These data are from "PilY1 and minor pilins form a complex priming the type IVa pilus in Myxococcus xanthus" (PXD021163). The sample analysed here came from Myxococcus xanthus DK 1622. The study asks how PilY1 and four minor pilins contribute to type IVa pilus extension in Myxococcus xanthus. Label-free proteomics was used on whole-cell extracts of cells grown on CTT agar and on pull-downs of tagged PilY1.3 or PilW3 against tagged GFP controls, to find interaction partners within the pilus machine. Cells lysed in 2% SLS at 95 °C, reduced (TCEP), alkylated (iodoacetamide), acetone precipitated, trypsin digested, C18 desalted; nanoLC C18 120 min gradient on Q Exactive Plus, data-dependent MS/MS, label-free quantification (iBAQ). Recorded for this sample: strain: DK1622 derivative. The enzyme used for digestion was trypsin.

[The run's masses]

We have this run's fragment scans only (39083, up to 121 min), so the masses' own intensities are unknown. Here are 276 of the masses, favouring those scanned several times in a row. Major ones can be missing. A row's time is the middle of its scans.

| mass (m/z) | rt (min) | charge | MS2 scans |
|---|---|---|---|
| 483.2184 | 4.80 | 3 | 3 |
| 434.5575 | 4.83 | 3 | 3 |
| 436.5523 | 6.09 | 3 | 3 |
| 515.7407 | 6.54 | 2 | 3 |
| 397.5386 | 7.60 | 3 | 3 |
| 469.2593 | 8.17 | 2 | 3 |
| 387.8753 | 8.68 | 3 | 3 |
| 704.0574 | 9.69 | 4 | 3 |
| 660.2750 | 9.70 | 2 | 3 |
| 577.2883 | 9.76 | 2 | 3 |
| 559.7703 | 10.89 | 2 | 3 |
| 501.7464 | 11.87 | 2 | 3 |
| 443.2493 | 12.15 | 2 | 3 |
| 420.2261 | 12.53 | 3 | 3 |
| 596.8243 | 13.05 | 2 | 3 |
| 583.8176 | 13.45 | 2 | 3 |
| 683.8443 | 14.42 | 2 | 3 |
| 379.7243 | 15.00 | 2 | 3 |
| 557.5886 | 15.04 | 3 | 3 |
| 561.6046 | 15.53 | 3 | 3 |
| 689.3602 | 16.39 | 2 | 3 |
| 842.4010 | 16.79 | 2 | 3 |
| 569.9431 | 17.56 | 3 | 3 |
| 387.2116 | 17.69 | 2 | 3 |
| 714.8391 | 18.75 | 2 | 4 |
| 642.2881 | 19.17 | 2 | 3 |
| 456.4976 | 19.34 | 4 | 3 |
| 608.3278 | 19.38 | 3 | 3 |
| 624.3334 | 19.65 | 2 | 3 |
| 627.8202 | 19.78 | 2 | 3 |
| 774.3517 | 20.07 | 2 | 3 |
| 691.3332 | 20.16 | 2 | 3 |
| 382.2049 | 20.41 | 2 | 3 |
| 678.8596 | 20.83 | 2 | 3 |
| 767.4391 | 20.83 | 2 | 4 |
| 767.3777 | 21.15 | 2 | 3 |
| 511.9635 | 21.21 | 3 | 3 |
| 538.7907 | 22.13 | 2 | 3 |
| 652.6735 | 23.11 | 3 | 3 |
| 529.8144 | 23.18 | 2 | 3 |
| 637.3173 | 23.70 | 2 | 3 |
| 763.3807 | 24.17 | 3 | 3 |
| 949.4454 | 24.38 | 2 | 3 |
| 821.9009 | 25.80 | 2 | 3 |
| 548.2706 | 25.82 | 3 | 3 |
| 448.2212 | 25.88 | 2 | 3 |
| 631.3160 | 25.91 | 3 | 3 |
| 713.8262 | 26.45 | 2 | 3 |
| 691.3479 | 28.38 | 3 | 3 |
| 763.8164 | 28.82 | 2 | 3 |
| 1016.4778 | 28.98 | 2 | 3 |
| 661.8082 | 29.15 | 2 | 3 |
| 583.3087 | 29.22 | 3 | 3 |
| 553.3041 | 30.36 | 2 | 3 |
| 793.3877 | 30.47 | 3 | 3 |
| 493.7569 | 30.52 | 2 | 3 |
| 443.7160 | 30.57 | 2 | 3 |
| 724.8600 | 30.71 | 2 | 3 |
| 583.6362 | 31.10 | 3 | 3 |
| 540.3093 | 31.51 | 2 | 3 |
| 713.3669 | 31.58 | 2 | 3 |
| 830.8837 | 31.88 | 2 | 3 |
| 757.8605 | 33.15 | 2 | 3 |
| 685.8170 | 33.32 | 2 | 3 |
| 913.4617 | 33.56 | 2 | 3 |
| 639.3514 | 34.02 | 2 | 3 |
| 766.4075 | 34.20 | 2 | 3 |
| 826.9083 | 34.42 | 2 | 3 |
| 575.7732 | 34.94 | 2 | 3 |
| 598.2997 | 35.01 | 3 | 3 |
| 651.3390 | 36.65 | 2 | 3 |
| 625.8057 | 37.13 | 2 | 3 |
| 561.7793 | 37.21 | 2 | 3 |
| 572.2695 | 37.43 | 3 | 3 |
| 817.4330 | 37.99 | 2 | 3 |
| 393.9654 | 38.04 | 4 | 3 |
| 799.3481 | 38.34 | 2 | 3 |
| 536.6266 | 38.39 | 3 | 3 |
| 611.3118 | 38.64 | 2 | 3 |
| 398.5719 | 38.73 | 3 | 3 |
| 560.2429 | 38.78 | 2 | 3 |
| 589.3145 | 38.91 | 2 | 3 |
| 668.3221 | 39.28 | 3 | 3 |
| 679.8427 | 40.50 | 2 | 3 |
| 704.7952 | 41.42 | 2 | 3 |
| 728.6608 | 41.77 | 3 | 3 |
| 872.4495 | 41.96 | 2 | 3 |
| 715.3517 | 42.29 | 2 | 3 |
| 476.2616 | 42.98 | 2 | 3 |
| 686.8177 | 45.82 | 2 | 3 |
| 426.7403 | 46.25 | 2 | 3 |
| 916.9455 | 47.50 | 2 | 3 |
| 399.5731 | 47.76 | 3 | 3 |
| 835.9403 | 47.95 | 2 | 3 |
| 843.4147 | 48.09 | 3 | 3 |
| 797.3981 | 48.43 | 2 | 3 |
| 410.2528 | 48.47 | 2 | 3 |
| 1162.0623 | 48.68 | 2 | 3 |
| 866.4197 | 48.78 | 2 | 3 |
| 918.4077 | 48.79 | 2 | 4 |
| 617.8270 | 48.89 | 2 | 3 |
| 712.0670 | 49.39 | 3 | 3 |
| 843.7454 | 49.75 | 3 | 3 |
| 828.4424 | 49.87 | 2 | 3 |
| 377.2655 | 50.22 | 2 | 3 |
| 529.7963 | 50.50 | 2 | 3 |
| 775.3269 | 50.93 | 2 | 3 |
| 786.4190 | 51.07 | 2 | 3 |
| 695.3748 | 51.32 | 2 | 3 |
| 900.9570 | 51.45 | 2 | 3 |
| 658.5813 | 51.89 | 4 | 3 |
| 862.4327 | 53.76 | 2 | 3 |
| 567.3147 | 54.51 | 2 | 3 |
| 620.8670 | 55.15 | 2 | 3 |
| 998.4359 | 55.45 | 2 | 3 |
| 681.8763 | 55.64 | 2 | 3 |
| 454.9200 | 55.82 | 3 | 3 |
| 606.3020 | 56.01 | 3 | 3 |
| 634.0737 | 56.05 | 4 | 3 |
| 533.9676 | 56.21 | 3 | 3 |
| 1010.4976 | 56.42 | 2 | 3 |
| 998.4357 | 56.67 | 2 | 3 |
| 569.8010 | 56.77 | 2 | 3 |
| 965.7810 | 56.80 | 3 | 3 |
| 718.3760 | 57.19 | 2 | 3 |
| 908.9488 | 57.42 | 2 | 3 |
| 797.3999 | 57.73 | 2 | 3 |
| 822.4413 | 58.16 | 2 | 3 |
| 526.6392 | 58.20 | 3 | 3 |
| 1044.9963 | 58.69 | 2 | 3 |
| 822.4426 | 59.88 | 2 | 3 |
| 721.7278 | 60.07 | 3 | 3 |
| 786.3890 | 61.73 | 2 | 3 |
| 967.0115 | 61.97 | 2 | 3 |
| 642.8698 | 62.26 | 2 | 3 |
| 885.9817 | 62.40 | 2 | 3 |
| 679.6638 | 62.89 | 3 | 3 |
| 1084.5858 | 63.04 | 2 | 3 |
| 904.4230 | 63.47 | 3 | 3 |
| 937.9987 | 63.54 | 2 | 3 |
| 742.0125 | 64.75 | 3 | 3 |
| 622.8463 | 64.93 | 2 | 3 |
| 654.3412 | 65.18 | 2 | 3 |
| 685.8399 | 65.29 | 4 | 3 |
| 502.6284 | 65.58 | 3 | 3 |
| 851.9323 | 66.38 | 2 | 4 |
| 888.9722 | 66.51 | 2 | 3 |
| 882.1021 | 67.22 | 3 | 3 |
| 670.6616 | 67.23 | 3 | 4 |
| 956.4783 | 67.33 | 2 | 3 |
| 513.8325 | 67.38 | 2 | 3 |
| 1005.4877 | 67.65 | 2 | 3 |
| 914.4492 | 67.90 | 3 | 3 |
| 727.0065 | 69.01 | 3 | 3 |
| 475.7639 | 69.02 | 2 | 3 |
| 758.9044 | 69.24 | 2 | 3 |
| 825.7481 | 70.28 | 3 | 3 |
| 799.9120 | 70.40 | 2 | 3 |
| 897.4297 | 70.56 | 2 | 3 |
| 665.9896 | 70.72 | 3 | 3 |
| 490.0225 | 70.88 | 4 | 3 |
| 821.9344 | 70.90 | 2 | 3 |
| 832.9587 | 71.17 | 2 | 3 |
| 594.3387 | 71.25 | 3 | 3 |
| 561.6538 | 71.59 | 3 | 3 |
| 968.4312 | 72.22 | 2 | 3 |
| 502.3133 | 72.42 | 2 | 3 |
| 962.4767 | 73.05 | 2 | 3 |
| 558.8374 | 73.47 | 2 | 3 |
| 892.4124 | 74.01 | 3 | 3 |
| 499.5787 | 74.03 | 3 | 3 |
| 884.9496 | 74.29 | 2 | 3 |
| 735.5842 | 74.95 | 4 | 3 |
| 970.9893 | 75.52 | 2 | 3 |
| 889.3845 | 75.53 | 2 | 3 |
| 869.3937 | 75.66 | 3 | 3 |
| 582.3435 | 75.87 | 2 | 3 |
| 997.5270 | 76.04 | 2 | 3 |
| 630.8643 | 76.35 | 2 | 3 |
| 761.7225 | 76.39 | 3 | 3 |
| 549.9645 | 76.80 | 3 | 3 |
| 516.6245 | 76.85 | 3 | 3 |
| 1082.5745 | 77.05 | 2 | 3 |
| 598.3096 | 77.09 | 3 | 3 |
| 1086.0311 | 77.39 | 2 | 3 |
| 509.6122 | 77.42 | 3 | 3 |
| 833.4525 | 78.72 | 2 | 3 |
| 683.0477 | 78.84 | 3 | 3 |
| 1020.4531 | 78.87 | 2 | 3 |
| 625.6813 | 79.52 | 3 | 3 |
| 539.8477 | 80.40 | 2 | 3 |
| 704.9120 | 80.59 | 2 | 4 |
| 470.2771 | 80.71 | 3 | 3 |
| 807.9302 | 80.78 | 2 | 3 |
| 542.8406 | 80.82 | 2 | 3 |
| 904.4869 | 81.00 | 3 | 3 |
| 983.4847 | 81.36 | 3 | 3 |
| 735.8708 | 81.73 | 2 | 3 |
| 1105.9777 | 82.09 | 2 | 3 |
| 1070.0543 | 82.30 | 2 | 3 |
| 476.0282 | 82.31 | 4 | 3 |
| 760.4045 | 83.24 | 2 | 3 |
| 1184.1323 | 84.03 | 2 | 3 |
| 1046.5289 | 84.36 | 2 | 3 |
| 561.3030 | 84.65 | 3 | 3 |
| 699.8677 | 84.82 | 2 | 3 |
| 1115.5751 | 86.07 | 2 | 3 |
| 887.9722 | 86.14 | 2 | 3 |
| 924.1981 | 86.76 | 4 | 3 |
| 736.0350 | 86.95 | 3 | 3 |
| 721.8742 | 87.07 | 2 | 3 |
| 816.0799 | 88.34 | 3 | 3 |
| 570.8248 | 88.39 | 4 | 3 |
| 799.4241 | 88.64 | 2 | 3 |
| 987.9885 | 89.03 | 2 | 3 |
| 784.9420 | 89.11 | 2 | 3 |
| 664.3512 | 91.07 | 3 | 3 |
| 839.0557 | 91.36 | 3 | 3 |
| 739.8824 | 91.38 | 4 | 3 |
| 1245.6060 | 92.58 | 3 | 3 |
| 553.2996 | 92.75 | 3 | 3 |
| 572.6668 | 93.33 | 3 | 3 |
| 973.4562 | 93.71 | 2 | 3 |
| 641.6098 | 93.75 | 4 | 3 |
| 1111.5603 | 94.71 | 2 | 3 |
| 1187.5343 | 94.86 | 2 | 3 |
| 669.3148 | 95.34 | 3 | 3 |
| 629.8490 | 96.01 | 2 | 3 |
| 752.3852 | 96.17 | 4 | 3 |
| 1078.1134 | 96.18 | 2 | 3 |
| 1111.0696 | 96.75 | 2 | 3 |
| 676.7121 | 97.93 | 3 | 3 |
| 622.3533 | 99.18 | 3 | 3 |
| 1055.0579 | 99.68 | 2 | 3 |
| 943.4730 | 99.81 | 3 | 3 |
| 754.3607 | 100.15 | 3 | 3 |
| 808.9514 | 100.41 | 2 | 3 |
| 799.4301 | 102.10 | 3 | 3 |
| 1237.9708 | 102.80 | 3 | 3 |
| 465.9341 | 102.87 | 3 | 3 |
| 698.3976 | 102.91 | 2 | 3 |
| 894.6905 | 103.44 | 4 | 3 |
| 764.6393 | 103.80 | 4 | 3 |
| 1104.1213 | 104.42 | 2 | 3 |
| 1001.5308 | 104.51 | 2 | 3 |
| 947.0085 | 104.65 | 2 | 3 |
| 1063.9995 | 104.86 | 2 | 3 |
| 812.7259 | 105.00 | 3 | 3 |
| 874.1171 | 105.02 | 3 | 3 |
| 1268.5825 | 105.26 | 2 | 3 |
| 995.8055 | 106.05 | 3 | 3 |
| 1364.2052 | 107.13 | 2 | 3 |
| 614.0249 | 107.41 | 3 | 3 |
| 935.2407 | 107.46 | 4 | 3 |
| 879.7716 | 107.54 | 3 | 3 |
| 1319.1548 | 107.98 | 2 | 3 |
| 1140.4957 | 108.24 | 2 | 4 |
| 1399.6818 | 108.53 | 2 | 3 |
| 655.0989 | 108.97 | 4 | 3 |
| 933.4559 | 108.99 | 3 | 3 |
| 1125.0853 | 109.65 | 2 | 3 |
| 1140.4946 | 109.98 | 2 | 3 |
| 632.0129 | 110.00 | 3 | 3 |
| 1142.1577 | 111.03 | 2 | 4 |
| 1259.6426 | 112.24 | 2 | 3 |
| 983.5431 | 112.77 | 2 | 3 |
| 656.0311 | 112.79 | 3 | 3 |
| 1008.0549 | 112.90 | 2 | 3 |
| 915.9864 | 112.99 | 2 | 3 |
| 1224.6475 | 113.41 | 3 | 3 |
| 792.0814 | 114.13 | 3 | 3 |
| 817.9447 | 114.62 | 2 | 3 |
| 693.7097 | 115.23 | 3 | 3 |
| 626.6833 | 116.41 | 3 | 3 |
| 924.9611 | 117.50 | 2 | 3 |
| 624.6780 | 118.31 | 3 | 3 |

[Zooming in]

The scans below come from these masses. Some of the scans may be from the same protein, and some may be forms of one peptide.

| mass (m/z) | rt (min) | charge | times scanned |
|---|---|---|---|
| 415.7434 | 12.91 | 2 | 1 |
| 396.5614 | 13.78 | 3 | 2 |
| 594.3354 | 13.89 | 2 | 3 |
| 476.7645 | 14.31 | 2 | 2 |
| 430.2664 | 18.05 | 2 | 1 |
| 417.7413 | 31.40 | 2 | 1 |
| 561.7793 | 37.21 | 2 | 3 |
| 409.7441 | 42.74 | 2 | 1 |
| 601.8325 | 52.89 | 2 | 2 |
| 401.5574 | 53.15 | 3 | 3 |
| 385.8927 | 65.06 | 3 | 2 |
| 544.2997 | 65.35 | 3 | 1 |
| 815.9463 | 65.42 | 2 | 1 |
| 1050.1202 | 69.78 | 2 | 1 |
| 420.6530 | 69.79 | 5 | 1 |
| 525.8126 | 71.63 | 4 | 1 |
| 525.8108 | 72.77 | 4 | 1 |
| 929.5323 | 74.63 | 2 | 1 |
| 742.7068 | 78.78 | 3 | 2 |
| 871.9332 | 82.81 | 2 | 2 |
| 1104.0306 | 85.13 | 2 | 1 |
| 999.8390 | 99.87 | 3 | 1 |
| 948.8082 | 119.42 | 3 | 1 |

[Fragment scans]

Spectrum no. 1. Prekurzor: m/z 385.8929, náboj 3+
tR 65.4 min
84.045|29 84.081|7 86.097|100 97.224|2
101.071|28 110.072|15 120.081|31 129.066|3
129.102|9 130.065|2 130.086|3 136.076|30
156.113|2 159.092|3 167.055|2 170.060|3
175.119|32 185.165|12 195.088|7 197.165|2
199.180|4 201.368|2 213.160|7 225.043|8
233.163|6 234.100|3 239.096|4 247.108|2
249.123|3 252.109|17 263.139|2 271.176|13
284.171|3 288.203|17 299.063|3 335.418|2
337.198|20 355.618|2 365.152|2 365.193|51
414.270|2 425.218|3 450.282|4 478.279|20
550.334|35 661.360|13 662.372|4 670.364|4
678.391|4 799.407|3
ID: HGGILQYVLR
Confidence: 99%
Other candidates: n/a
From: Aconitate hydratase (acnA, Q1DCK3)
Identified fragments: y1+ at 175.119, y2+ at 288.203, y4+ at 550.334, y5+ at 678.391, b2+ at 195.088, b3+ at 252.109, b4+ at 365.193, b5+ at 478.279, y2-NH3+ at 271.176, y5-NH3+ at 661.360, b3-H2O+ at 234.100, a4+ at 337.198, a5+ at 450.282, internal-VL-CO at 185.165, internal-VL at 213.160, internal-YV at 263.139, imm(Q-NH3) at 84.045, imm(L/I) at 86.097, imm(Q) at 101.071, imm(H) at 110.072, imm(Y) at 136.076

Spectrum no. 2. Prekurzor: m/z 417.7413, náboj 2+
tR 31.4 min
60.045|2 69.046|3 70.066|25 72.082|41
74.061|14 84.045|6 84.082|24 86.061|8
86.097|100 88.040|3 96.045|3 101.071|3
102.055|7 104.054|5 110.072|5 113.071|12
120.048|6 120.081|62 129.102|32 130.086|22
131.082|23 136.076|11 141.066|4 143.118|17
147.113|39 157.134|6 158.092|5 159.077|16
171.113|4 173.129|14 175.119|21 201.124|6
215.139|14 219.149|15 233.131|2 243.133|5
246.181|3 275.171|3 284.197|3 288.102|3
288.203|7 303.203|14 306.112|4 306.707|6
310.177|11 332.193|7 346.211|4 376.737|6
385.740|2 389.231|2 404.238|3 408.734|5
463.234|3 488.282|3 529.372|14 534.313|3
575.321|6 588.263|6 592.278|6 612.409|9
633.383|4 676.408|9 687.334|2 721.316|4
ID: GTM[+15.9949]LLGVK
Confidence: 99%
Other candidates: n/a
From: Aconitate hydratase (acnA, Q1DCK3)
Identified fragments: y1+ at 147.113, y2+ at 246.181, y3+ at 303.203, y5+ at 529.372, y6+ at 676.408, y7++ at 389.231, b2+ at 159.077, b3+ at 306.112, y1-H2O+ at 129.102, y1-NH3+ at 130.086, y6-CH4SO+ at 612.409, b2-H2O+ at 141.066, b3-H2O+ at 288.102, a2+ at 131.082, prec-CH4SO++ at 385.740, prec-H2O++ at 408.734, internal-LG-CO at 143.118, internal-LG at 171.113, internal-LLG at 284.197, imm(V) at 72.082, imm(T) at 74.061, imm(K-NH3) at 84.082, imm(L/I) at 86.097, imm(M) at 104.054

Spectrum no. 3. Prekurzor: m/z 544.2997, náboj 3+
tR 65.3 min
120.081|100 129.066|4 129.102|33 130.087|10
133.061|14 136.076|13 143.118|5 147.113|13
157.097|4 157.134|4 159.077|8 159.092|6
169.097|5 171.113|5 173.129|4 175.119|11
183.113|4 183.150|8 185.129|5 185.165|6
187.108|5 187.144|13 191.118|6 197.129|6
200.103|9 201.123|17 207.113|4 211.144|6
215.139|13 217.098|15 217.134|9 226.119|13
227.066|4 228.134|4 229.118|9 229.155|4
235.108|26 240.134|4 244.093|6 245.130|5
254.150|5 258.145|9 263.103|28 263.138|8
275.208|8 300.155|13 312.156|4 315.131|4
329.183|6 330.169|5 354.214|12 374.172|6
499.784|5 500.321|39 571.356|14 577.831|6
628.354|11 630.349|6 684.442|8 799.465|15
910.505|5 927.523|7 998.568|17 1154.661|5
ID: FDITGVAQDLAPQKK
Confidence: 99%
Other candidates: n/a
From: Aconitate hydratase (acnA, Q1DCK3)
Identified fragments: y1+ at 147.113, y2+ at 275.208, y4+ at 500.321, y5+ at 571.356, y6+ at 684.442, y7+ at 799.465, y8+ at 927.523, y9+ at 998.568, y9++ at 499.784, y11+ at 1154.661, y11++ at 577.831, y12++ at 628.354, b2+ at 263.103, y1-H2O+ at 129.102, y1-NH3+ at 130.087, y8-NH3+ at 910.505, a2+ at 235.108, internal-VA-CO at 143.118, internal-GV at 157.097, internal-LA-CO at 157.134, internal-TG at 159.077, internal-AP at 169.097, internal-VA at 171.113, internal-LA at 185.129, internal-IT-CO at 187.144, internal-IT-H2O at 197.129, internal-AQ at 200.103, internal-DI-CO at 201.123, internal-IT at 215.139, internal-PQ at 226.119, internal-GVA at 228.134, internal-DI at 229.118, internal-TGV-H2O at 240.134, internal-QD at 244.093, internal-TGV at 258.145, internal-DLA at 300.155, internal-DIT-H2O at 312.156, internal-AQD at 315.131, internal-TGVA at 329.183, internal-DIT at 330.169, internal-PQK at 354.214, imm(F) at 120.081

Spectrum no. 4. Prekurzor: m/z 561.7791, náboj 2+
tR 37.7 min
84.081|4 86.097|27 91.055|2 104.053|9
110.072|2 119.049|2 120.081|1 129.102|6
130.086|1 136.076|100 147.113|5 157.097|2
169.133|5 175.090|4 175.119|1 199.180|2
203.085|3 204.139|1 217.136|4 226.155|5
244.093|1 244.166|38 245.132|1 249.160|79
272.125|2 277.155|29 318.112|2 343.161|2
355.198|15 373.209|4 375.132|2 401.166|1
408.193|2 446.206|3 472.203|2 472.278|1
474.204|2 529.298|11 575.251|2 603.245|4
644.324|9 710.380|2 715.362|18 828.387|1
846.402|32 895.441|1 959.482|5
ID: YLMAN[+0.9840]GVEPK
Confidence: 99%
Other candidates: n/a
From: Aconitate hydratase (acnA, Q1DCK3)
Identified fragments: y1+ at 147.113, y2+ at 244.166, y3+ at 373.209, y4+ at 472.278, y5+ at 529.298, y6+ at 644.324, y7+ at 715.362, y8+ at 846.402, y9+ at 959.482, b2+ at 277.155, b3+ at 408.193, y1-H2O+ at 129.102, y1-NH3+ at 130.086, y2-H2O+ at 226.155, y3-H2O+ at 355.198, y8-H2O+ at 828.387, a2+ at 249.160, internal-GV at 157.097, internal-MA-CO at 175.090, internal-MA at 203.085, internal-LM-CO at 217.136, internal-AN[+0.9840]G at 244.093, internal-LM at 245.132, internal-N[+0.9840]GV at 272.125, internal-MAN[+0.9840] at 318.112, internal-AN[+0.9840]GV at 343.161, internal-MAN[+0.9840]G at 375.132, internal-N[+0.9840]GVE at 401.166, imm(K-NH3) at 84.081, imm(L/I) at 86.097, imm(M) at 104.053, imm(Y) at 136.076

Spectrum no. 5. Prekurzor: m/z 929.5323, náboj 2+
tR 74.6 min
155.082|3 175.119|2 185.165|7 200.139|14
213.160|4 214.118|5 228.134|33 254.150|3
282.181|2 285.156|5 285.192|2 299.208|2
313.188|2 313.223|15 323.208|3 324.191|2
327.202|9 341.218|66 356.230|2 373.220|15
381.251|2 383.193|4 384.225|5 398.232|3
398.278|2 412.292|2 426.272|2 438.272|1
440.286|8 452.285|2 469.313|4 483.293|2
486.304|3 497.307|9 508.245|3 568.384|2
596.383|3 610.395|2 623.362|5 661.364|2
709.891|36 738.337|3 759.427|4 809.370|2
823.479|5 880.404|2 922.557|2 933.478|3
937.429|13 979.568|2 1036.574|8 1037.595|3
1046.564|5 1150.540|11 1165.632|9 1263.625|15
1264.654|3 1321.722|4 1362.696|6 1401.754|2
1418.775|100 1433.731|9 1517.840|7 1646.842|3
ID: NLLVPGVEGGVTVHIPTR
Confidence: 99%
Other candidates: n/a
From: Aconitate hydratase (acnA, Q1DCK3)
Identified fragments: y1+ at 175.119, y3+ at 373.220, y4+ at 486.304, y5+ at 623.362, y7+ at 823.479, y9+ at 979.568, y11+ at 1165.632, y13+ at 1321.722, y13++ at 661.364, y14+ at 1418.775, y14++ at 709.891, y15+ at 1517.840, y15++ at 759.427, b2+ at 228.134, b3+ at 341.218, b4+ at 440.286, y14-NH3+ at 1401.754, b3-H2O+ at 323.208, b3-NH3+ at 324.191, a2+ at 200.139, a3+ at 313.223, a4+ at 412.292, internal-PG at 155.082, internal-GGV at 214.118, internal-VPG at 254.150, internal-PGVE at 383.193
Likely also present: LVGGVAVINVGAATETEMK (2+, m/z 930.00): b2+ at 213.160, b4+ at 327.202, b5+ at 426.272, b6+ at 497.307, y4+ at 508.245, y6+ at 738.337, y7+ at 809.370, y8+ at 880.404, y9+ at 937.429, y11+ at 1150.540, y12+ at 1263.625, y13+ at 1362.696, y14+ at 1433.731, y17+ at 1646.842

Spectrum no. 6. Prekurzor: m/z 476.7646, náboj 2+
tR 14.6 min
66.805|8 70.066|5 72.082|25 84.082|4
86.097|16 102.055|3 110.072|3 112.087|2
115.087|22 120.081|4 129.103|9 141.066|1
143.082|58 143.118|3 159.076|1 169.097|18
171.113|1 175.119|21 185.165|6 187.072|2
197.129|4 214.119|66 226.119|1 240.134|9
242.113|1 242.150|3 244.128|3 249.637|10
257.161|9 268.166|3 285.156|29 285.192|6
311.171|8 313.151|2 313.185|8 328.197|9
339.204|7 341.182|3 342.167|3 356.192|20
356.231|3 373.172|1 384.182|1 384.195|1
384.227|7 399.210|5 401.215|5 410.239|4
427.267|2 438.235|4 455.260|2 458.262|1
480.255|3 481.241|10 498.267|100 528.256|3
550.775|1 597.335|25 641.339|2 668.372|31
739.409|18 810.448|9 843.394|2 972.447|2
ID: AAAAAVPPER
Confidence: 99%
Other candidates: n/a
From: Aconitate hydratase (acnA, Q1DCK3)
Identified fragments: y1+ at 175.119, y3+ at 401.215, y4+ at 498.267, y5+ at 597.335, y6+ at 668.372, y7+ at 739.409, y8+ at 810.448, b2+ at 143.082, b3+ at 214.119, b4+ at 285.156, b5+ at 356.192, b6+ at 455.260, y4-H2O+ at 480.255, y4-NH3+ at 481.241, a2+ at 115.087, a4+ at 257.161, a5+ at 328.197, a6+ at 427.267, internal-AV-CO at 143.118, internal-AV at 171.113, internal-VP at 197.129, internal-AAV at 242.150, internal-AVP at 268.166, internal-AAAV at 313.185, internal-AAVP at 339.204, imm(P) at 70.066, imm(V) at 72.082, imm(E) at 102.055, imm(R-NH3) at 112.087

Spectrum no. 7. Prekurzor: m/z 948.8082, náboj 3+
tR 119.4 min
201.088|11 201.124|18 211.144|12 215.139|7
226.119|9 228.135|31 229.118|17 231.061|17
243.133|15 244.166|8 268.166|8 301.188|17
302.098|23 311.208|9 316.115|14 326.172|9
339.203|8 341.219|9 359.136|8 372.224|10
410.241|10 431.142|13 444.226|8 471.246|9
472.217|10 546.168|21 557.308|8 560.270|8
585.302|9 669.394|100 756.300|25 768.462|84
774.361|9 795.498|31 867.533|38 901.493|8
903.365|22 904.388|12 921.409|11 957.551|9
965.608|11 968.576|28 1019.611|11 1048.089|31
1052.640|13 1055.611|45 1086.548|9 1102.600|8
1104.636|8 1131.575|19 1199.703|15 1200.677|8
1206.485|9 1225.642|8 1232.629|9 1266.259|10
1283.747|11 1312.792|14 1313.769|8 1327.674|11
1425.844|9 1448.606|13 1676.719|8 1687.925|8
ID: DDAEDPIFSDTLELDLSTVVPSLAGPK
Confidence: 50%
Other candidates: DDAEDPLFSDTLELDLSTVVPSLAGPK 50%
The I/L forms fit the peaks equally well.
From: Aconitate hydratase (acnA, Q1DCK3)
Identified fragments, assuming the first: y2+ at 244.166, y3+ at 301.188, y4+ at 372.224, y7+ at 669.394, y8+ at 768.462, y9+ at 867.533, y10+ at 968.576, y11+ at 1055.611, b2+ at 231.061, b3+ at 302.098, b4+ at 431.142, b5+ at 546.168, b7+ at 756.300, b11+ at 1206.485, b13+ at 1448.606, b15+ at 1676.719, internal-AE at 201.088, internal-LS at 201.124, internal-PI at 211.144, internal-TL at 215.139, internal-AGP at 226.119, internal-LD at 229.118, internal-LE at 243.133, internal-DAE at 316.115, internal-DPI at 326.172, internal-LAGP at 339.203, internal-LELD at 471.246, internal-PIFSD at 560.270

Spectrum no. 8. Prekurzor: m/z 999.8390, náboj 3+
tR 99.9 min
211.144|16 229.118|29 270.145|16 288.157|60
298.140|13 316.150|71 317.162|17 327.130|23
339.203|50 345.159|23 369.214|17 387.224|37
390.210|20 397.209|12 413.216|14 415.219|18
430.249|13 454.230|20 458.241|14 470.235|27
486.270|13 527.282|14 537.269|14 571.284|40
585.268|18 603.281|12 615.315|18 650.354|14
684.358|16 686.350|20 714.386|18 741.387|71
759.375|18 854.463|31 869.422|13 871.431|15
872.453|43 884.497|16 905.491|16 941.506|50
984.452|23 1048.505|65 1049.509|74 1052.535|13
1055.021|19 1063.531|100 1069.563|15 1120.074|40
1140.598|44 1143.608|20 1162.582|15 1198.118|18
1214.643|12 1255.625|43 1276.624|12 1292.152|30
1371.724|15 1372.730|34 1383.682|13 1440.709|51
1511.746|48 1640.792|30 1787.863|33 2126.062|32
ID: SN[+0.9840]LVGMGVLPLQFEAGQDAQSLGLTGHEK
Confidence: 98%
Other candidates: n/a
From: Aconitate hydratase (acnA, Q1DCK3)
Identified fragments: y3+ at 413.216, y4+ at 470.235, y5+ at 571.284, y6+ at 684.358, y7+ at 741.387, y8+ at 854.463, y9+ at 941.506, y10+ at 1069.563, y11+ at 1140.598, y12+ at 1255.625, y13+ at 1383.682, y14+ at 1440.709, y15+ at 1511.746, y16+ at 1640.792, y17+ at 1787.863, y20+ at 2126.062, y20++ at 1063.531, y21++ at 1120.074, y23++ at 1198.118, y25++ at 1292.152, b3+ at 316.150, b4+ at 415.219, b6+ at 603.281, b8+ at 759.375, b9+ at 872.453, y10-NH3+ at 1052.535, y20-NH3++ at 1055.021, b3-H2O+ at 298.140, b4-H2O+ at 397.209, b5-H2O+ at 454.230, b6-H2O+ at 585.268, a3+ at 288.157, a4+ at 387.224, internal-LP at 211.144, internal-N[+0.9840]L at 229.118, internal-PLQ at 339.203, internal-VGMG at 345.159, internal-PLQF at 486.270, internal-PLQFE at 615.315, internal-PLQFEA at 686.350

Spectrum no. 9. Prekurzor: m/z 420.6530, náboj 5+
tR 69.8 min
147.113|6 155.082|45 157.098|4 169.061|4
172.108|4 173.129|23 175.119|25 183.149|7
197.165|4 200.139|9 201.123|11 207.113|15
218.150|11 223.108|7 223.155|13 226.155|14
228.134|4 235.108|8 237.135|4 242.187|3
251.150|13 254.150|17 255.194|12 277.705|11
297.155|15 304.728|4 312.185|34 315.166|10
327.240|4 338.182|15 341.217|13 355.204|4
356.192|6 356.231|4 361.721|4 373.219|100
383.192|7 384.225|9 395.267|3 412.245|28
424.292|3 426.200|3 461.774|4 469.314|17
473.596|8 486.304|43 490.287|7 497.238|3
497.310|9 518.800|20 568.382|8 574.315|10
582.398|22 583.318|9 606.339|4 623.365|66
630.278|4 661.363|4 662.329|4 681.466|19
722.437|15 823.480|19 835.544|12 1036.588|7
Compared with scan 5, this peptide measures about 241.18 Da heavier. Shared peaks include scan 5's y1+, y3+, y4+, y5+, y7+ and y13++. Shifted by that mass: scan 5's b2+ to 469.314 (b4+ here), b3+ to 582.398 (b5+ here), b4+ to 681.466 (b6+ here).
ID: LKNLLVPGVEGGVTVHIPTR
Confidence: 99%
Other candidates: n/a
From: Aconitate hydratase (acnA, Q1DCK3)
Identified fragments: y1+ at 175.119, y3+ at 373.219, y4+ at 486.304, y5+ at 623.365, y5++ at 312.185, y6+ at 722.437, y6++ at 361.721, y7+ at 823.480, y7++ at 412.245, y8++ at 461.774, y9++ at 490.287, y10+ at 1036.588, y10++ at 518.800, y11++ at 583.318, y13++ at 661.363, y14+++ at 473.596, b2+ at 242.187, b3+ at 356.231, b4+ at 469.314, b5+ at 582.398, b6+ at 681.466, b8+ at 835.544, y3-H2O+ at 355.204, y3-NH3+ at 356.192, y5-NH3+ at 606.339, y11-H2O++ at 574.315, b4-H2O++ at 226.155, internal-PG at 155.082, internal-GV at 157.098, internal-VT-CO at 173.129, internal-NL-CO at 200.139, internal-VT at 201.123, internal-HI-CO at 223.155, internal-NL at 228.134, internal-VH at 237.135, internal-HI at 251.150, internal-VPG at 254.150, internal-GGVT at 315.166, internal-TVH at 338.182, internal-NLL at 341.217, internal-PGVE at 383.192, internal-PGVEGG at 497.238

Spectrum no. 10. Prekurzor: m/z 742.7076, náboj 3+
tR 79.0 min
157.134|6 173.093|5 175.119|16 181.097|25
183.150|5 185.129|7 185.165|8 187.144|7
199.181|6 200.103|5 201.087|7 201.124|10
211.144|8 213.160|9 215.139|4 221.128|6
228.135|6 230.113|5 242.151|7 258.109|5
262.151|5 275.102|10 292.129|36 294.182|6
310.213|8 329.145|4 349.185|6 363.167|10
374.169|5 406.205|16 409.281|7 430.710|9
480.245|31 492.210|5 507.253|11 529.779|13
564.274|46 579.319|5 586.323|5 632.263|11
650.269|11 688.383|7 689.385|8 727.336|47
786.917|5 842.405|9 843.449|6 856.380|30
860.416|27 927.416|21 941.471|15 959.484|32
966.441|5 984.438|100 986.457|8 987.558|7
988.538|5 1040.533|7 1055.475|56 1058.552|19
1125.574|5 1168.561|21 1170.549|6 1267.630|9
ID: YQAEGTPLVVLAGAEYGTGSSR
Confidence: 99%
Other candidates: n/a
From: Aconitate hydratase (acnA, Q1DCK3)
Identified fragments: y1+ at 175.119, y2+ at 262.151, y3+ at 349.185, y4+ at 406.205, y5+ at 507.253, y6+ at 564.274, y7+ at 727.336, y8+ at 856.380, y9+ at 927.416, y10+ at 984.438, y11+ at 1055.475, y12+ at 1168.561, y13+ at 1267.630, b2+ at 292.129, b3+ at 363.167, b4+ at 492.210, b8+ at 860.416, b9+ at 959.484, b10+ at 1058.552, b2-NH3+ at 275.102, b6-H2O+ at 632.263, b8-H2O+ at 842.405, b9-H2O+ at 941.471, b10-H2O+ at 1040.533, internal-LA-CO at 157.134, internal-AE-CO at 173.093, internal-PL-CO at 183.150, internal-LA at 185.129, internal-LV-CO at 185.165, internal-QA at 200.103, internal-AE at 201.087, internal-PL at 211.144, internal-LV at 213.160, internal-LAG at 242.151, internal-AEG at 258.109, internal-PLV at 310.213, internal-QAE at 329.145, internal-PLVV at 409.281

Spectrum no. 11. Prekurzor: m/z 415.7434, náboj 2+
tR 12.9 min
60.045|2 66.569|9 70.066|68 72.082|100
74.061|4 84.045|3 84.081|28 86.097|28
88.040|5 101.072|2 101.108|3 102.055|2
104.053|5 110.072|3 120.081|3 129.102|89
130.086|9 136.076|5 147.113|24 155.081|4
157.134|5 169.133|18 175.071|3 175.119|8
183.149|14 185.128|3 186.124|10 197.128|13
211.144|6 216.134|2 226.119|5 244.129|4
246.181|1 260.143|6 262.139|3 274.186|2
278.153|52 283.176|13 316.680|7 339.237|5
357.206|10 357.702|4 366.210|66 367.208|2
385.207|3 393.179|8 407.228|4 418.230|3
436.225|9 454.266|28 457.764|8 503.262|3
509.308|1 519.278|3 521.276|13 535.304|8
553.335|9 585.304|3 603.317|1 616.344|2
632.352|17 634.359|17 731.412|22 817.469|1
ID: VPLKDMK
Confidence: 99%
Other candidates: n/a
From: Aconitate hydratase (acnA, Q1DCK3)
Identified fragments: y1+ at 147.113, y2+ at 278.153, y3+ at 393.179, y4+ at 521.276, y5+ at 634.359, y6+ at 731.412, y6++ at 366.210, b2+ at 197.128, b5+ at 553.335, y1-H2O+ at 129.102, y1-NH3+ at 130.086, y2-H2O+ at 260.143, y4-H2O+ at 503.262, y5-H2O+ at 616.344, y6-H2O++ at 357.206, b4-NH3++ at 211.144, a2+ at 169.133, prec-NH3++ at 407.228, internal-KD-CO at 216.134, internal-KD at 244.129, internal-PLK at 339.237, internal-PLKD at 454.266, internal-PLKDM at 585.304, imm(P) at 70.066, imm(V) at 72.082, imm(K-NH3) at 84.081, imm(L/I) at 86.097, imm(D) at 88.040, imm(K) at 101.108, imm(M) at 104.053

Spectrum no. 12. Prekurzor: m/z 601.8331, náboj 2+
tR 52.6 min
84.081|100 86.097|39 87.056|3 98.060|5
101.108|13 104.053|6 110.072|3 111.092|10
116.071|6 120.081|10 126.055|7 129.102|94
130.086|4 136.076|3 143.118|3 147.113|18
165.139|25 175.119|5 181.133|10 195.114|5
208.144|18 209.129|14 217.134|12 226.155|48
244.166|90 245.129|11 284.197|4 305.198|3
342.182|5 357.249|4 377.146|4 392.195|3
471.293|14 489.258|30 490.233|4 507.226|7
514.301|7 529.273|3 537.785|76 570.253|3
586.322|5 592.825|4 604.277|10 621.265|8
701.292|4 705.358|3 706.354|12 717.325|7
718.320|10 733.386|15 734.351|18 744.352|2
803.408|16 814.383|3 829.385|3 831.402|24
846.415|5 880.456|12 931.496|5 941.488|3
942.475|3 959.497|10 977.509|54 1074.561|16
ID: KPPFFDNLPK
Confidence: 99%
Other candidates: n/a
From: Aconitate hydratase (acnA, Q1DCK3)
Identified fragments: y1+ at 147.113, y2+ at 244.166, y3+ at 357.249, y4+ at 471.293, y5+ at 586.322, y6+ at 733.386, y7+ at 880.456, y8+ at 977.509, y8++ at 489.258, y9+ at 1074.561, y9++ at 537.785, b2+ at 226.155, b7+ at 846.415, b8+ at 959.497, y1-H2O+ at 129.102, y1-NH3+ at 130.086, y9-NH3++ at 529.273, b2-H2O+ at 208.144, b2-NH3+ at 209.129, b3-H2O+ at 305.198, b7-NH3+ at 829.385, b8-H2O+ at 941.488, b8-NH3+ at 942.475, a1+ at 101.108, prec-H2O++ at 592.825, internal-PP at 195.114, internal-PF-CO at 217.134, internal-PF at 245.129, internal-PPF at 342.182, internal-FDN at 377.146, internal-PFF at 392.195, internal-FDNL at 490.233, internal-PFFD at 507.226, internal-PPFFD at 604.277, internal-PFFDN at 621.265, internal-PPFFDN at 718.320, internal-PFFDNL at 734.351, imm(K-NH3) at 84.081, imm(L/I) at 86.097, imm(N) at 87.056, imm(F) at 120.081

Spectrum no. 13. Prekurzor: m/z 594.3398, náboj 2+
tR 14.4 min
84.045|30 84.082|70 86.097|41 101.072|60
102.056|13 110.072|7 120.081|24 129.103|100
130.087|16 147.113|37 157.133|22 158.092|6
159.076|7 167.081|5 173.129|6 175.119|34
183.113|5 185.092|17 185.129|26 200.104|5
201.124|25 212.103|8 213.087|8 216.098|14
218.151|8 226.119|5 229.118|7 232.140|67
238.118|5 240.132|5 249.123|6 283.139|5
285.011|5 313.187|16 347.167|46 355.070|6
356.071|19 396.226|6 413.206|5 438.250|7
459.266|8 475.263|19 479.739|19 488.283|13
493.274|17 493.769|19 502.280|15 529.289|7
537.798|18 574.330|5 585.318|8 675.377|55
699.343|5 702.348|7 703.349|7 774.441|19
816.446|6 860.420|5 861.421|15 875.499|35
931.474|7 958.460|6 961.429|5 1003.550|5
ID: LAQTVTVKN[+0.9840]GR
Confidence: 99%
Other candidates: n/a
From: Aconitate hydratase (acnA, Q1DCK3)
Identified fragments: y1+ at 175.119, y2+ at 232.140, y3+ at 347.167, y4+ at 475.263, y5+ at 574.330, y6+ at 675.377, y7+ at 774.441, y8+ at 875.499, y8++ at 438.250, y9+ at 1003.550, y9++ at 502.280, y10++ at 537.798, b2+ at 185.129, b3+ at 313.187, y1-NH3+ at 158.092, y9-H2O++ at 493.274, y9-NH3++ at 493.769, y10-NH3++ at 529.289, b4-H2O+ at 396.226, a2+ at 157.133, internal-TV-CO at 173.129, internal-TV-H2O at 183.113, internal-AQ at 200.104, internal-TV at 201.124, imm(Q-NH3) at 84.045, imm(K-NH3) at 84.082, imm(L/I) at 86.097, imm(Q) at 101.072

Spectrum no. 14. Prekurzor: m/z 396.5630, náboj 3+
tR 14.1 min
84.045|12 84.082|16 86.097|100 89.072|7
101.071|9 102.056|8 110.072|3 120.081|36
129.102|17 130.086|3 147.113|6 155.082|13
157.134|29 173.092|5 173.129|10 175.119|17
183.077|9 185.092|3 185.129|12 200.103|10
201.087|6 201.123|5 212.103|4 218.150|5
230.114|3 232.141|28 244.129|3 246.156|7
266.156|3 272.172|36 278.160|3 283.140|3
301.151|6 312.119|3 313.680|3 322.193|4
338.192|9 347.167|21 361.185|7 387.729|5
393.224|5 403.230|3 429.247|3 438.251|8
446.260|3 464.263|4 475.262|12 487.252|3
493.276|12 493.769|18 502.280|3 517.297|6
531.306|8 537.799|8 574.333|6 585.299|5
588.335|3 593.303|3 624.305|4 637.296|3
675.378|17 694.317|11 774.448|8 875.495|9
The same neutral mass as scan 13, at another charge and at about the same time. Shared peaks include that scan's y4+, y5+, y6+, y7+, y8+, y8++, y9++ and y10++.
ID: LAQTVTVKN[+0.9840]GR
Confidence: 99%
Other candidates: n/a
From: Aconitate hydratase (acnA, Q1DCK3)
Identified fragments: y1+ at 175.119, y2+ at 232.141, y3+ at 347.167, y4+ at 475.262, y5+ at 574.333, y6+ at 675.378, y6++ at 338.192, y7+ at 774.448, y7++ at 387.729, y8+ at 875.495, y8++ at 438.251, y9++ at 502.280, y10++ at 537.799, b2+ at 185.129, y8-H2O++ at 429.247, y9-H2O++ at 493.276, y9-NH3++ at 493.769, a2+ at 157.134, internal-TV-CO at 173.129, internal-AQ at 200.103, internal-TV at 201.123, internal-QT-H2O at 212.103, internal-QT at 230.114, internal-KN[+0.9840] at 244.129, internal-AQT-H2O at 283.140, internal-AQT at 301.151, imm(Q-NH3) at 84.045, imm(K-NH3) at 84.082, imm(L/I) at 86.097, imm(Q) at 101.071

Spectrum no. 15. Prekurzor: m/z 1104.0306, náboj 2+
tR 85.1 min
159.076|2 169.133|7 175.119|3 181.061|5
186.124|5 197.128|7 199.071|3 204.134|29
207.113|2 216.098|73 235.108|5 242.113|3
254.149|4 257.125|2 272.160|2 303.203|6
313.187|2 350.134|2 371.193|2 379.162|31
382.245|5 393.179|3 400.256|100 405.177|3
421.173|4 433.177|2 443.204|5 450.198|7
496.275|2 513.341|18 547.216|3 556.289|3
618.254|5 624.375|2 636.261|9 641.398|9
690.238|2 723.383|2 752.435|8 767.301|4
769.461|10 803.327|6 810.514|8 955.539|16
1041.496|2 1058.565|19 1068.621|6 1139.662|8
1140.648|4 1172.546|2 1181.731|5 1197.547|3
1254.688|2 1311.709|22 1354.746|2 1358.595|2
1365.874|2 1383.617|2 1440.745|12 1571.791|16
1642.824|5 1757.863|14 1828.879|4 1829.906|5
ID: SQYAN[+0.9840]AMEGDALWQQLPVGK
Confidence: 99%
Other candidates: n/a
From: Aconitate hydratase (acnA, Q1DCK3)
Identified fragments: y2+ at 204.134, y3+ at 303.203, y4+ at 400.256, y5+ at 513.341, y6+ at 641.398, y7+ at 769.461, y8+ at 955.539, y9+ at 1068.621, y10+ at 1139.662, y11+ at 1254.688, y12+ at 1311.709, y13+ at 1440.745, y14+ at 1571.791, y15+ at 1642.824, y16+ at 1757.863, y17+ at 1828.879, b2+ at 216.098, b3+ at 379.162, b4+ at 450.198, b6+ at 636.261, b7+ at 767.301, y2-H2O+ at 186.124, y4-H2O+ at 382.245, y6-NH3+ at 624.375, y7-NH3+ at 752.435, b2-NH3+ at 199.071, b4-NH3+ at 433.177, b5-H2O+ at 547.216, b6-H2O+ at 618.254, internal-PV-CO at 169.133, internal-PV at 197.128, internal-YA-CO at 207.113, internal-YA at 235.108, internal-PVG at 254.149, internal-QQ at 257.125, internal-YAN[+0.9840] at 350.134, internal-YAN[+0.9840]A at 421.173, internal-WQQ at 443.204, internal-LWQQ at 556.289

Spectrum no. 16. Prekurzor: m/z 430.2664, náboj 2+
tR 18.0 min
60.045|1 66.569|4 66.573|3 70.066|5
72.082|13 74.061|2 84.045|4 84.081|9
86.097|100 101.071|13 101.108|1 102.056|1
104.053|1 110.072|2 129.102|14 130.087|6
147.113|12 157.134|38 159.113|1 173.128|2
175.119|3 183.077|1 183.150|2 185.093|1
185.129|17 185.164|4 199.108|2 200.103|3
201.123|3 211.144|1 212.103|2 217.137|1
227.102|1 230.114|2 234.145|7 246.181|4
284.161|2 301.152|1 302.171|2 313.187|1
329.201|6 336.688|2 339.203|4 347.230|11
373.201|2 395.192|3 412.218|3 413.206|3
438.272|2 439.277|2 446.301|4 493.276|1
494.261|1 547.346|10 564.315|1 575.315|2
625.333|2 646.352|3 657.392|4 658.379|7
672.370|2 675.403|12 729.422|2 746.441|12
Compared with scan 13, this peptide measures about 328.15 Da lighter. The peaks in common include scan 13's b2+ and b3+. Moved by the same mass: that scan's y4+ to 147.113 (y1+ here), y5+ to 246.181 (y2+ here), y6+ to 347.230 (y3+ here), y7+ to 446.301 (y4+ here), y8+ to 547.346 (y5+ here).
ID: LAQTVTVK
Confidence: 99%
Other candidates: n/a
From: Aconitate hydratase (acnA, Q1DCK3)
Identified fragments: y1+ at 147.113, y2+ at 246.181, y3+ at 347.230, y4+ at 446.301, y5+ at 547.346, y6+ at 675.403, y7+ at 746.441, b2+ at 185.129, b3+ at 313.187, y1-H2O+ at 129.102, y1-NH3+ at 130.087, y6-H2O+ at 657.392, y6-NH3+ at 658.379, y6-H2O++ at 329.201, a2+ at 157.134, internal-TV-CO at 173.128, internal-AQ at 200.103, internal-TV at 201.123, internal-QT-H2O at 212.103, internal-QT at 230.114, internal-TVT-H2O at 284.161, internal-AQT at 301.152, internal-TVT at 302.171, imm(V) at 72.082, imm(T) at 74.061, imm(Q-NH3) at 84.045, imm(K-NH3) at 84.081, imm(L/I) at 86.097, imm(Q) at 101.071, imm(K) at 101.108

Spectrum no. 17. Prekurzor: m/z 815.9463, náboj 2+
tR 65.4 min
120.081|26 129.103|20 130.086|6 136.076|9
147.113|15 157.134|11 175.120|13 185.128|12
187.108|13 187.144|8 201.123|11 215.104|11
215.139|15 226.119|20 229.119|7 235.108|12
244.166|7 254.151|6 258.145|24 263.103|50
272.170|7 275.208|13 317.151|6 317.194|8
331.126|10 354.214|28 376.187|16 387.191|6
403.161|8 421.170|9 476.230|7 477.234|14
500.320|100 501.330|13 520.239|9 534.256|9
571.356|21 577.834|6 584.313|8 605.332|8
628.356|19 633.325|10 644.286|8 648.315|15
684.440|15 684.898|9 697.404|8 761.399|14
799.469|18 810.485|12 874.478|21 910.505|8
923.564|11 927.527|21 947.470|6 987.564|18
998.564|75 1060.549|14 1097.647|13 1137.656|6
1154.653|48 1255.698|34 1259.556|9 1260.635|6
The same neutral mass as scan 3, at another charge and at about the same time. Recurring here: that scan's y5+, y6+, y7+, y8+, y9+, y11+, y11++ and y12++.
ID: FDITGVAQDLAPQKK
Confidence: 99%
Other candidates: n/a
From: Aconitate hydratase (acnA, Q1DCK3)
Identified fragments: y1+ at 147.113, y2+ at 275.208, y4+ at 500.320, y5+ at 571.356, y6+ at 684.440, y7+ at 799.469, y8+ at 927.527, y9+ at 998.564, y11+ at 1154.653, y11++ at 577.834, y12+ at 1255.698, y12++ at 628.356, y13++ at 684.898, b2+ at 263.103, b3+ at 376.187, b4+ at 477.234, b5+ at 534.256, b6+ at 633.325, y1-H2O+ at 129.103, y1-NH3+ at 130.086, y8-NH3+ at 910.505, a2+ at 235.108, a6+ at 605.332, internal-LA-CO at 157.134, internal-LA at 185.128, internal-IT-CO at 187.144, internal-DI-CO at 201.123, internal-IT at 215.139, internal-PQ at 226.119, internal-DI at 229.119, internal-TGV at 258.145, internal-PQK at 354.214, internal-DITG at 387.191, imm(F) at 120.081

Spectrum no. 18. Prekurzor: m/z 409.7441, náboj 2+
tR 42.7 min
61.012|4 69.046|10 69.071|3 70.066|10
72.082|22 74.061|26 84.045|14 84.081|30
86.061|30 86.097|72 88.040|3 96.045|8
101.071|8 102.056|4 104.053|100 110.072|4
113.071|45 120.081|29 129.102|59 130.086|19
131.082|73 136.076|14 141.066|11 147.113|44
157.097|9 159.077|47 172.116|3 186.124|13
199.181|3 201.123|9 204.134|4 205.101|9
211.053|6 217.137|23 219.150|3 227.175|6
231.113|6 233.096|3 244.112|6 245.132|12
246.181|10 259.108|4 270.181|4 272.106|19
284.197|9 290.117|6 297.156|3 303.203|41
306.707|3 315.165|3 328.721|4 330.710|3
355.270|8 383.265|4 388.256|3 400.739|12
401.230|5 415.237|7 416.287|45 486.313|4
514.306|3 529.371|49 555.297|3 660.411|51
Compared with scan 2, this peptide measures about 15.99 Da lighter. Recurring here: scan 2's b2+, y1+, y2+, y3+ and y5+. Moved by the same mass: that scan's b3+ to 290.117, y6+ to 660.411.
ID: GTMLLGVK
Confidence: 99%
Other candidates: n/a
From: Aconitate hydratase (acnA, Q1DCK3)
Identified fragments: y1+ at 147.113, y2+ at 246.181, y3+ at 303.203, y4+ at 416.287, y5+ at 529.371, y6+ at 660.411, y6++ at 330.710, b2+ at 159.077, b3+ at 290.117, y1-H2O+ at 129.102, y1-NH3+ at 130.086, b2-H2O+ at 141.066, b3-H2O+ at 272.106, b6-H2O+ at 555.297, a2+ at 131.082, prec-H2O++ at 400.739, prec-NH3++ at 401.230, internal-GV at 157.097, internal-LL-CO at 199.181, internal-TM-CO at 205.101, internal-ML-CO at 217.137, internal-LL at 227.175, internal-TM at 233.096, internal-ML at 245.132, internal-LGV at 270.181, internal-LLG at 284.197, internal-LLGV at 383.265, internal-MLLG at 415.237, imm(V) at 72.082, imm(T) at 74.061, imm(K-NH3) at 84.081, imm(L/I) at 86.097, imm(M) at 104.053

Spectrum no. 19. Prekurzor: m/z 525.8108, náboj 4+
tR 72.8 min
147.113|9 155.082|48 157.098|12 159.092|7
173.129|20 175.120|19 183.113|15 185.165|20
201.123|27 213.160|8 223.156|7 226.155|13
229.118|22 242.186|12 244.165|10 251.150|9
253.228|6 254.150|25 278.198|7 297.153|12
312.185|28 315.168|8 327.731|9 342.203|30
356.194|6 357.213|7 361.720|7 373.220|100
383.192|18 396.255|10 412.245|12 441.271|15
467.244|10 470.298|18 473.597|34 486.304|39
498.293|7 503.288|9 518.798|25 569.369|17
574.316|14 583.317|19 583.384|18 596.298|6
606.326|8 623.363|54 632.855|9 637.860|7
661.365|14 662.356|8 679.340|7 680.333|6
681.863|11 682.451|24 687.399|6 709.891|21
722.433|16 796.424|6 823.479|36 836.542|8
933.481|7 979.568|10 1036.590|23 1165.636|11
Relative to scan 9, this peptide measures about 0.99 Da heavier. The peaks in common include that scan's y6++, y7+, y7++, y10+, y10++, y11++, y13++ and y14+++. Moved by the same mass: scan 9's b3+ to 357.213, b4+ to 470.298, b5+ to 583.384, b6+ to 682.451.
ID: LKN[+0.9840]LLVPGVEGGVTVHIPTR
Confidence: 99%
Other candidates: n/a
From: Aconitate hydratase (acnA, Q1DCK3)
Identified fragments: y1+ at 175.120, y3+ at 373.220, y4+ at 486.304, y5+ at 623.363, y5++ at 312.185, y6+ at 722.433, y6++ at 361.720, y7+ at 823.479, y7++ at 412.245, y9+ at 979.568, y10+ at 1036.590, y10++ at 518.798, y11+ at 1165.636, y11++ at 583.317, y12++ at 632.855, y13++ at 661.365, y14++ at 709.891, y14+++ at 473.597, b2+ at 242.186, b3+ at 357.213, b4+ at 470.298, b5+ at 583.384, b6+ at 682.451, y3-NH3+ at 356.194, y11-H2O++ at 574.316, internal-PG at 155.082, internal-GV at 157.098, internal-VT-CO at 173.129, internal-VT-H2O at 183.113, internal-LV-CO at 185.165, internal-VT at 201.123, internal-LV at 213.160, internal-HI-CO at 223.156, internal-N[+0.9840]L at 229.118, internal-HI at 251.150, internal-VPG at 254.150, internal-GGVT at 315.168, internal-N[+0.9840]LL at 342.203, internal-PGVE at 383.192, internal-N[+0.9840]LLV at 441.271

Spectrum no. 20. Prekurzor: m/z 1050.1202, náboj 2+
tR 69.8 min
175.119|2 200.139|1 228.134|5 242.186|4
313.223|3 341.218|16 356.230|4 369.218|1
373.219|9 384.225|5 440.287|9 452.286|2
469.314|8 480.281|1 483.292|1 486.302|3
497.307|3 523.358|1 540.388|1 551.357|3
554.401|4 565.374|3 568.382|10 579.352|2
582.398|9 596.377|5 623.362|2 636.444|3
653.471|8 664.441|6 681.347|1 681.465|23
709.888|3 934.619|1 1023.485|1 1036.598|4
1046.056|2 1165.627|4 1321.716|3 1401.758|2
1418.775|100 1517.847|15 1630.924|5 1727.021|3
Same neutral mass as scan 9, at another charge and at about the same time. Shared peaks include scan 9's b4+, b5+, b6+, y1+, y3+, y4+, y5+ and y10+.
ID: LKNLLVPGVEGGVTVHIPTR
Confidence: 99%
Other candidates: n/a
From: Aconitate hydratase (acnA, Q1DCK3)
Identified fragments: y1+ at 175.119, y3+ at 373.219, y4+ at 486.302, y5+ at 623.362, y10+ at 1036.598, y11+ at 1165.627, y13+ at 1321.716, y14+ at 1418.775, y14++ at 709.888, y15+ at 1517.847, y16+ at 1630.924, b2+ at 242.186, b3+ at 356.230, b4+ at 469.314, b5+ at 582.398, b6+ at 681.465, b17+ at 1727.021, y14-NH3+ at 1401.758, b4-NH3+ at 452.286, b5-NH3+ at 565.374, b6-NH3+ at 664.441, a5+ at 554.401, a6+ at 653.471, internal-NL-CO at 200.139, internal-NL at 228.134, internal-NLL at 341.218, internal-NLLV at 440.287

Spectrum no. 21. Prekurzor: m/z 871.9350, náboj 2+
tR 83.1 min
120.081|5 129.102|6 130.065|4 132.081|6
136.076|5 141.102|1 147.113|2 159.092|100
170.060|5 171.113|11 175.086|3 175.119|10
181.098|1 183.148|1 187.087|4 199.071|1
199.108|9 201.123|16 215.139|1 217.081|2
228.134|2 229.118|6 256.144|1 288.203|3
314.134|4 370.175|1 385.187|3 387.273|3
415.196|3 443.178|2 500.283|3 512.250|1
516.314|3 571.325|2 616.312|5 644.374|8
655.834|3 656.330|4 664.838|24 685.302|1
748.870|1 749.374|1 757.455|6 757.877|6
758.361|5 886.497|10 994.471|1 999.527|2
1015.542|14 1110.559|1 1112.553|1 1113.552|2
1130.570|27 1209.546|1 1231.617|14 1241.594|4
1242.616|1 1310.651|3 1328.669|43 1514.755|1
ID: DIWPTN[+0.9840]EEIQEVIR
Confidence: 99%
Other candidates: n/a
From: Aconitate hydratase (acnA, Q1DCK3)
Identified fragments: y1+ at 175.119, y2+ at 288.203, y3+ at 387.273, y4+ at 516.314, y5+ at 644.374, y6+ at 757.455, y7+ at 886.497, y8+ at 1015.542, y9+ at 1130.570, y10+ at 1231.617, y10++ at 616.312, y11+ at 1328.669, y11++ at 664.838, y12+ at 1514.755, y12++ at 757.877, b2+ at 229.118, b3+ at 415.196, b4+ at 512.250, y9-H2O+ at 1112.553, y9-NH3+ at 1113.552, y11-H2O+ at 1310.651, y11-H2O++ at 655.834, y11-NH3++ at 656.330, y12-H2O++ at 748.870, b10-H2O+ at 1209.546, a2+ at 201.123, internal-PT-CO at 171.113, internal-PT-H2O at 181.098, internal-TN[+0.9840]-H2O at 199.071, internal-PT at 199.108, internal-TN[+0.9840] at 217.081, internal-PTN[+0.9840] at 314.134, internal-WPT at 385.187, internal-PTN[+0.9840]E at 443.178, internal-PTN[+0.9840]EEI at 685.302, imm(W) at 159.092, y12-H2O++ iso1 at 749.374

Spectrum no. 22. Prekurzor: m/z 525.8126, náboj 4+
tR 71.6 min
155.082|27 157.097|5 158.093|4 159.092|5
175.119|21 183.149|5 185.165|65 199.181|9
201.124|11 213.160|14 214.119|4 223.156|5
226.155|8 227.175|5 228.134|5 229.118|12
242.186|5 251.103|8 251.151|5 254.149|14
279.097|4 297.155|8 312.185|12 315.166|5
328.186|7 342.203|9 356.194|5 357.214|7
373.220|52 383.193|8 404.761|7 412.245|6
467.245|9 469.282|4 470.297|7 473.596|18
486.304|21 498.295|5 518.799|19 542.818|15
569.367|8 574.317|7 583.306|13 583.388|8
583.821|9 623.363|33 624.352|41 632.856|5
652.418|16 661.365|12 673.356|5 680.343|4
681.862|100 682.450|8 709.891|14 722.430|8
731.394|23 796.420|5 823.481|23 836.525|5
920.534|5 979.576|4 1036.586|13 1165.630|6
Same precursor as scan 19. Shared peaks include that scan's y9+, y10+, y10++, y11+, y12++, y13++, y14++ and y14+++.
ID: LKN[+0.9840]LLVPGVEGGVTVHIPTR
Confidence: 98%
Other candidates: n/a
From: Aconitate hydratase (acnA, Q1DCK3)
Identified fragments: y1+ at 175.119, y3+ at 373.220, y4+ at 486.304, y5+ at 623.363, y5++ at 312.185, y6+ at 722.430, y7+ at 823.481, y7++ at 412.245, y9+ at 979.576, y10+ at 1036.586, y10++ at 518.799, y11+ at 1165.630, y12++ at 632.856, y13++ at 661.365, y14++ at 709.891, y14+++ at 473.596, b2+ at 242.186, b3+ at 357.214, b4+ at 470.297, b5+ at 583.388, b6+ at 682.450, b8+ at 836.525, y1-NH3+ at 158.093, y3-NH3+ at 356.194, y4-NH3+ at 469.282, y11-H2O++ at 574.317, internal-PG at 155.082, internal-GV at 157.097, internal-LV-CO at 185.165, internal-LL-CO at 199.181, internal-VT at 201.124, internal-LV at 213.160, internal-GGV at 214.119, internal-HI-CO at 223.156, internal-LL at 227.175, internal-N[+0.9840]L at 229.118, internal-HI at 251.151, internal-VPG at 254.149, internal-GGVT at 315.166, internal-N[+0.9840]LL at 342.203, internal-PGVE at 383.193

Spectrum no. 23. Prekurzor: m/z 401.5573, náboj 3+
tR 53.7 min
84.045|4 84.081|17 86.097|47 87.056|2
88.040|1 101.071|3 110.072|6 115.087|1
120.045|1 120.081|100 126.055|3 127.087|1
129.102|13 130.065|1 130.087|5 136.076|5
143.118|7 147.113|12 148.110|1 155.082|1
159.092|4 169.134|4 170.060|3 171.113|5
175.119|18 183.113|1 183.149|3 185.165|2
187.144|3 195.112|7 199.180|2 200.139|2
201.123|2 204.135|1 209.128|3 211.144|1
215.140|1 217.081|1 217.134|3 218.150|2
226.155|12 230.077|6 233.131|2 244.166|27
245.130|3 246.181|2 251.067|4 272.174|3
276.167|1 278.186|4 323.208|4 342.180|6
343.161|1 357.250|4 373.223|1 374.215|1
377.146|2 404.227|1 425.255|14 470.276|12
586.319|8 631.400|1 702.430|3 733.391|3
Same neutral mass as scan 12, in a different charge state. Shared peaks include scan 12's b2+, y1+, y2+, y3+, y5+ and y6+.
ID: KPPFFDNLPK
Confidence: 99%
Other candidates: n/a
From: Aconitate hydratase (acnA, Q1DCK3)
Identified fragments: y1+ at 147.113, y2+ at 244.166, y3+ at 357.250, y5+ at 586.319, y6+ at 733.391, b2+ at 226.155, b3+ at 323.208, b4+ at 470.276, y1-H2O+ at 129.102, y1-NH3+ at 130.087, b2-NH3+ at 209.128, internal-LP-CO at 183.149, internal-PP at 195.112, internal-LP at 211.144, internal-PF-CO at 217.134, internal-DN at 230.077, internal-PF at 245.130, internal-PPF at 342.180, internal-DNL at 343.161, internal-FDN at 377.146, imm(K-NH3) at 84.081, imm(L/I) at 86.097, imm(N) at 87.056, imm(D) at 88.040, imm(F) at 120.081

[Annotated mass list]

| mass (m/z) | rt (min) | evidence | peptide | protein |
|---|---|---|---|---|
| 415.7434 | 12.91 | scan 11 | VPLKDMK | acnA |
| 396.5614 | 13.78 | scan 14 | LAQTVTVKN[+0.9840]GR | acnA |
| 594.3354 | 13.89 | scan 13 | LAQTVTVKN[+0.9840]GR | acnA |
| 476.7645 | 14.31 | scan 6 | AAAAAVPPER | acnA |
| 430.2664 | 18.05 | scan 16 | LAQTVTVK | acnA |
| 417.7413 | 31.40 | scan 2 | GTM[+15.9949]LLGVK | acnA |
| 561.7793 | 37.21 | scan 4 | YLMAN[+0.9840]GVEPK | acnA |
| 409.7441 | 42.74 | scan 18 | GTMLLGVK | acnA |
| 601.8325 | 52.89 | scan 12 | KPPFFDNLPK | acnA |
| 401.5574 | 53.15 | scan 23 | KPPFFDNLPK | acnA |
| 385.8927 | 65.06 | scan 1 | HGGILQYVLR | acnA |
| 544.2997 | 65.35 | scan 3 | FDITGVAQDLAPQKK | acnA |
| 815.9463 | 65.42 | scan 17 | FDITGVAQDLAPQKK | acnA |
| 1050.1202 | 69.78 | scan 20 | LKNLLVPGVEGGVTVHIPTR | acnA |
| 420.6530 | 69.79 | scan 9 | LKNLLVPGVEGGVTVHIPTR | acnA |
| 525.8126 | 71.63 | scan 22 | LKN[+0.9840]LLVPGVEGGVTVHIPTR | acnA |
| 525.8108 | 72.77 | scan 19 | LKN[+0.9840]LLVPGVEGGVTVHIPTR | acnA |
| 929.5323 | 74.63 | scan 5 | NLLVPGVEGGVTVHIPTR | acnA |
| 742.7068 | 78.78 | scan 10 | YQAEGTPLVVLAGAEYGTGSSR | acnA |
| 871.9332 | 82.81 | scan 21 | DIWPTN[+0.9840]EEIQEVIR | acnA |
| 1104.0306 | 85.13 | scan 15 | SQYAN[+0.9840]AMEGDALWQQLPVGK | acnA |
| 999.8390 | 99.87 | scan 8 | SN[+0.9840]LVGMGVLPLQFEAGQDAQSLGLTGHEK | acnA |
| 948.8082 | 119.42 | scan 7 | DDAEDPIFSDTLELDLSTVVPSLAGPK (I or L uncertain) | acnA |

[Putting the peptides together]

- Scans 1, 2, 3, 4, 5, 6, 7, 8, 9, 10, 11, 12, 13, 14, 15, 16, 17, 18, 19, 20, 21, 22 and 23: 16 peptides of Aconitate hydratase (acnA, Q1DCK3). These scans cover residues 347-373, 379-385, 413-433, 602-615, 625-644, 659-668, 709-718, 743-762, 774-795, 801-808, 821-864 and 895-904 of its 909 residues.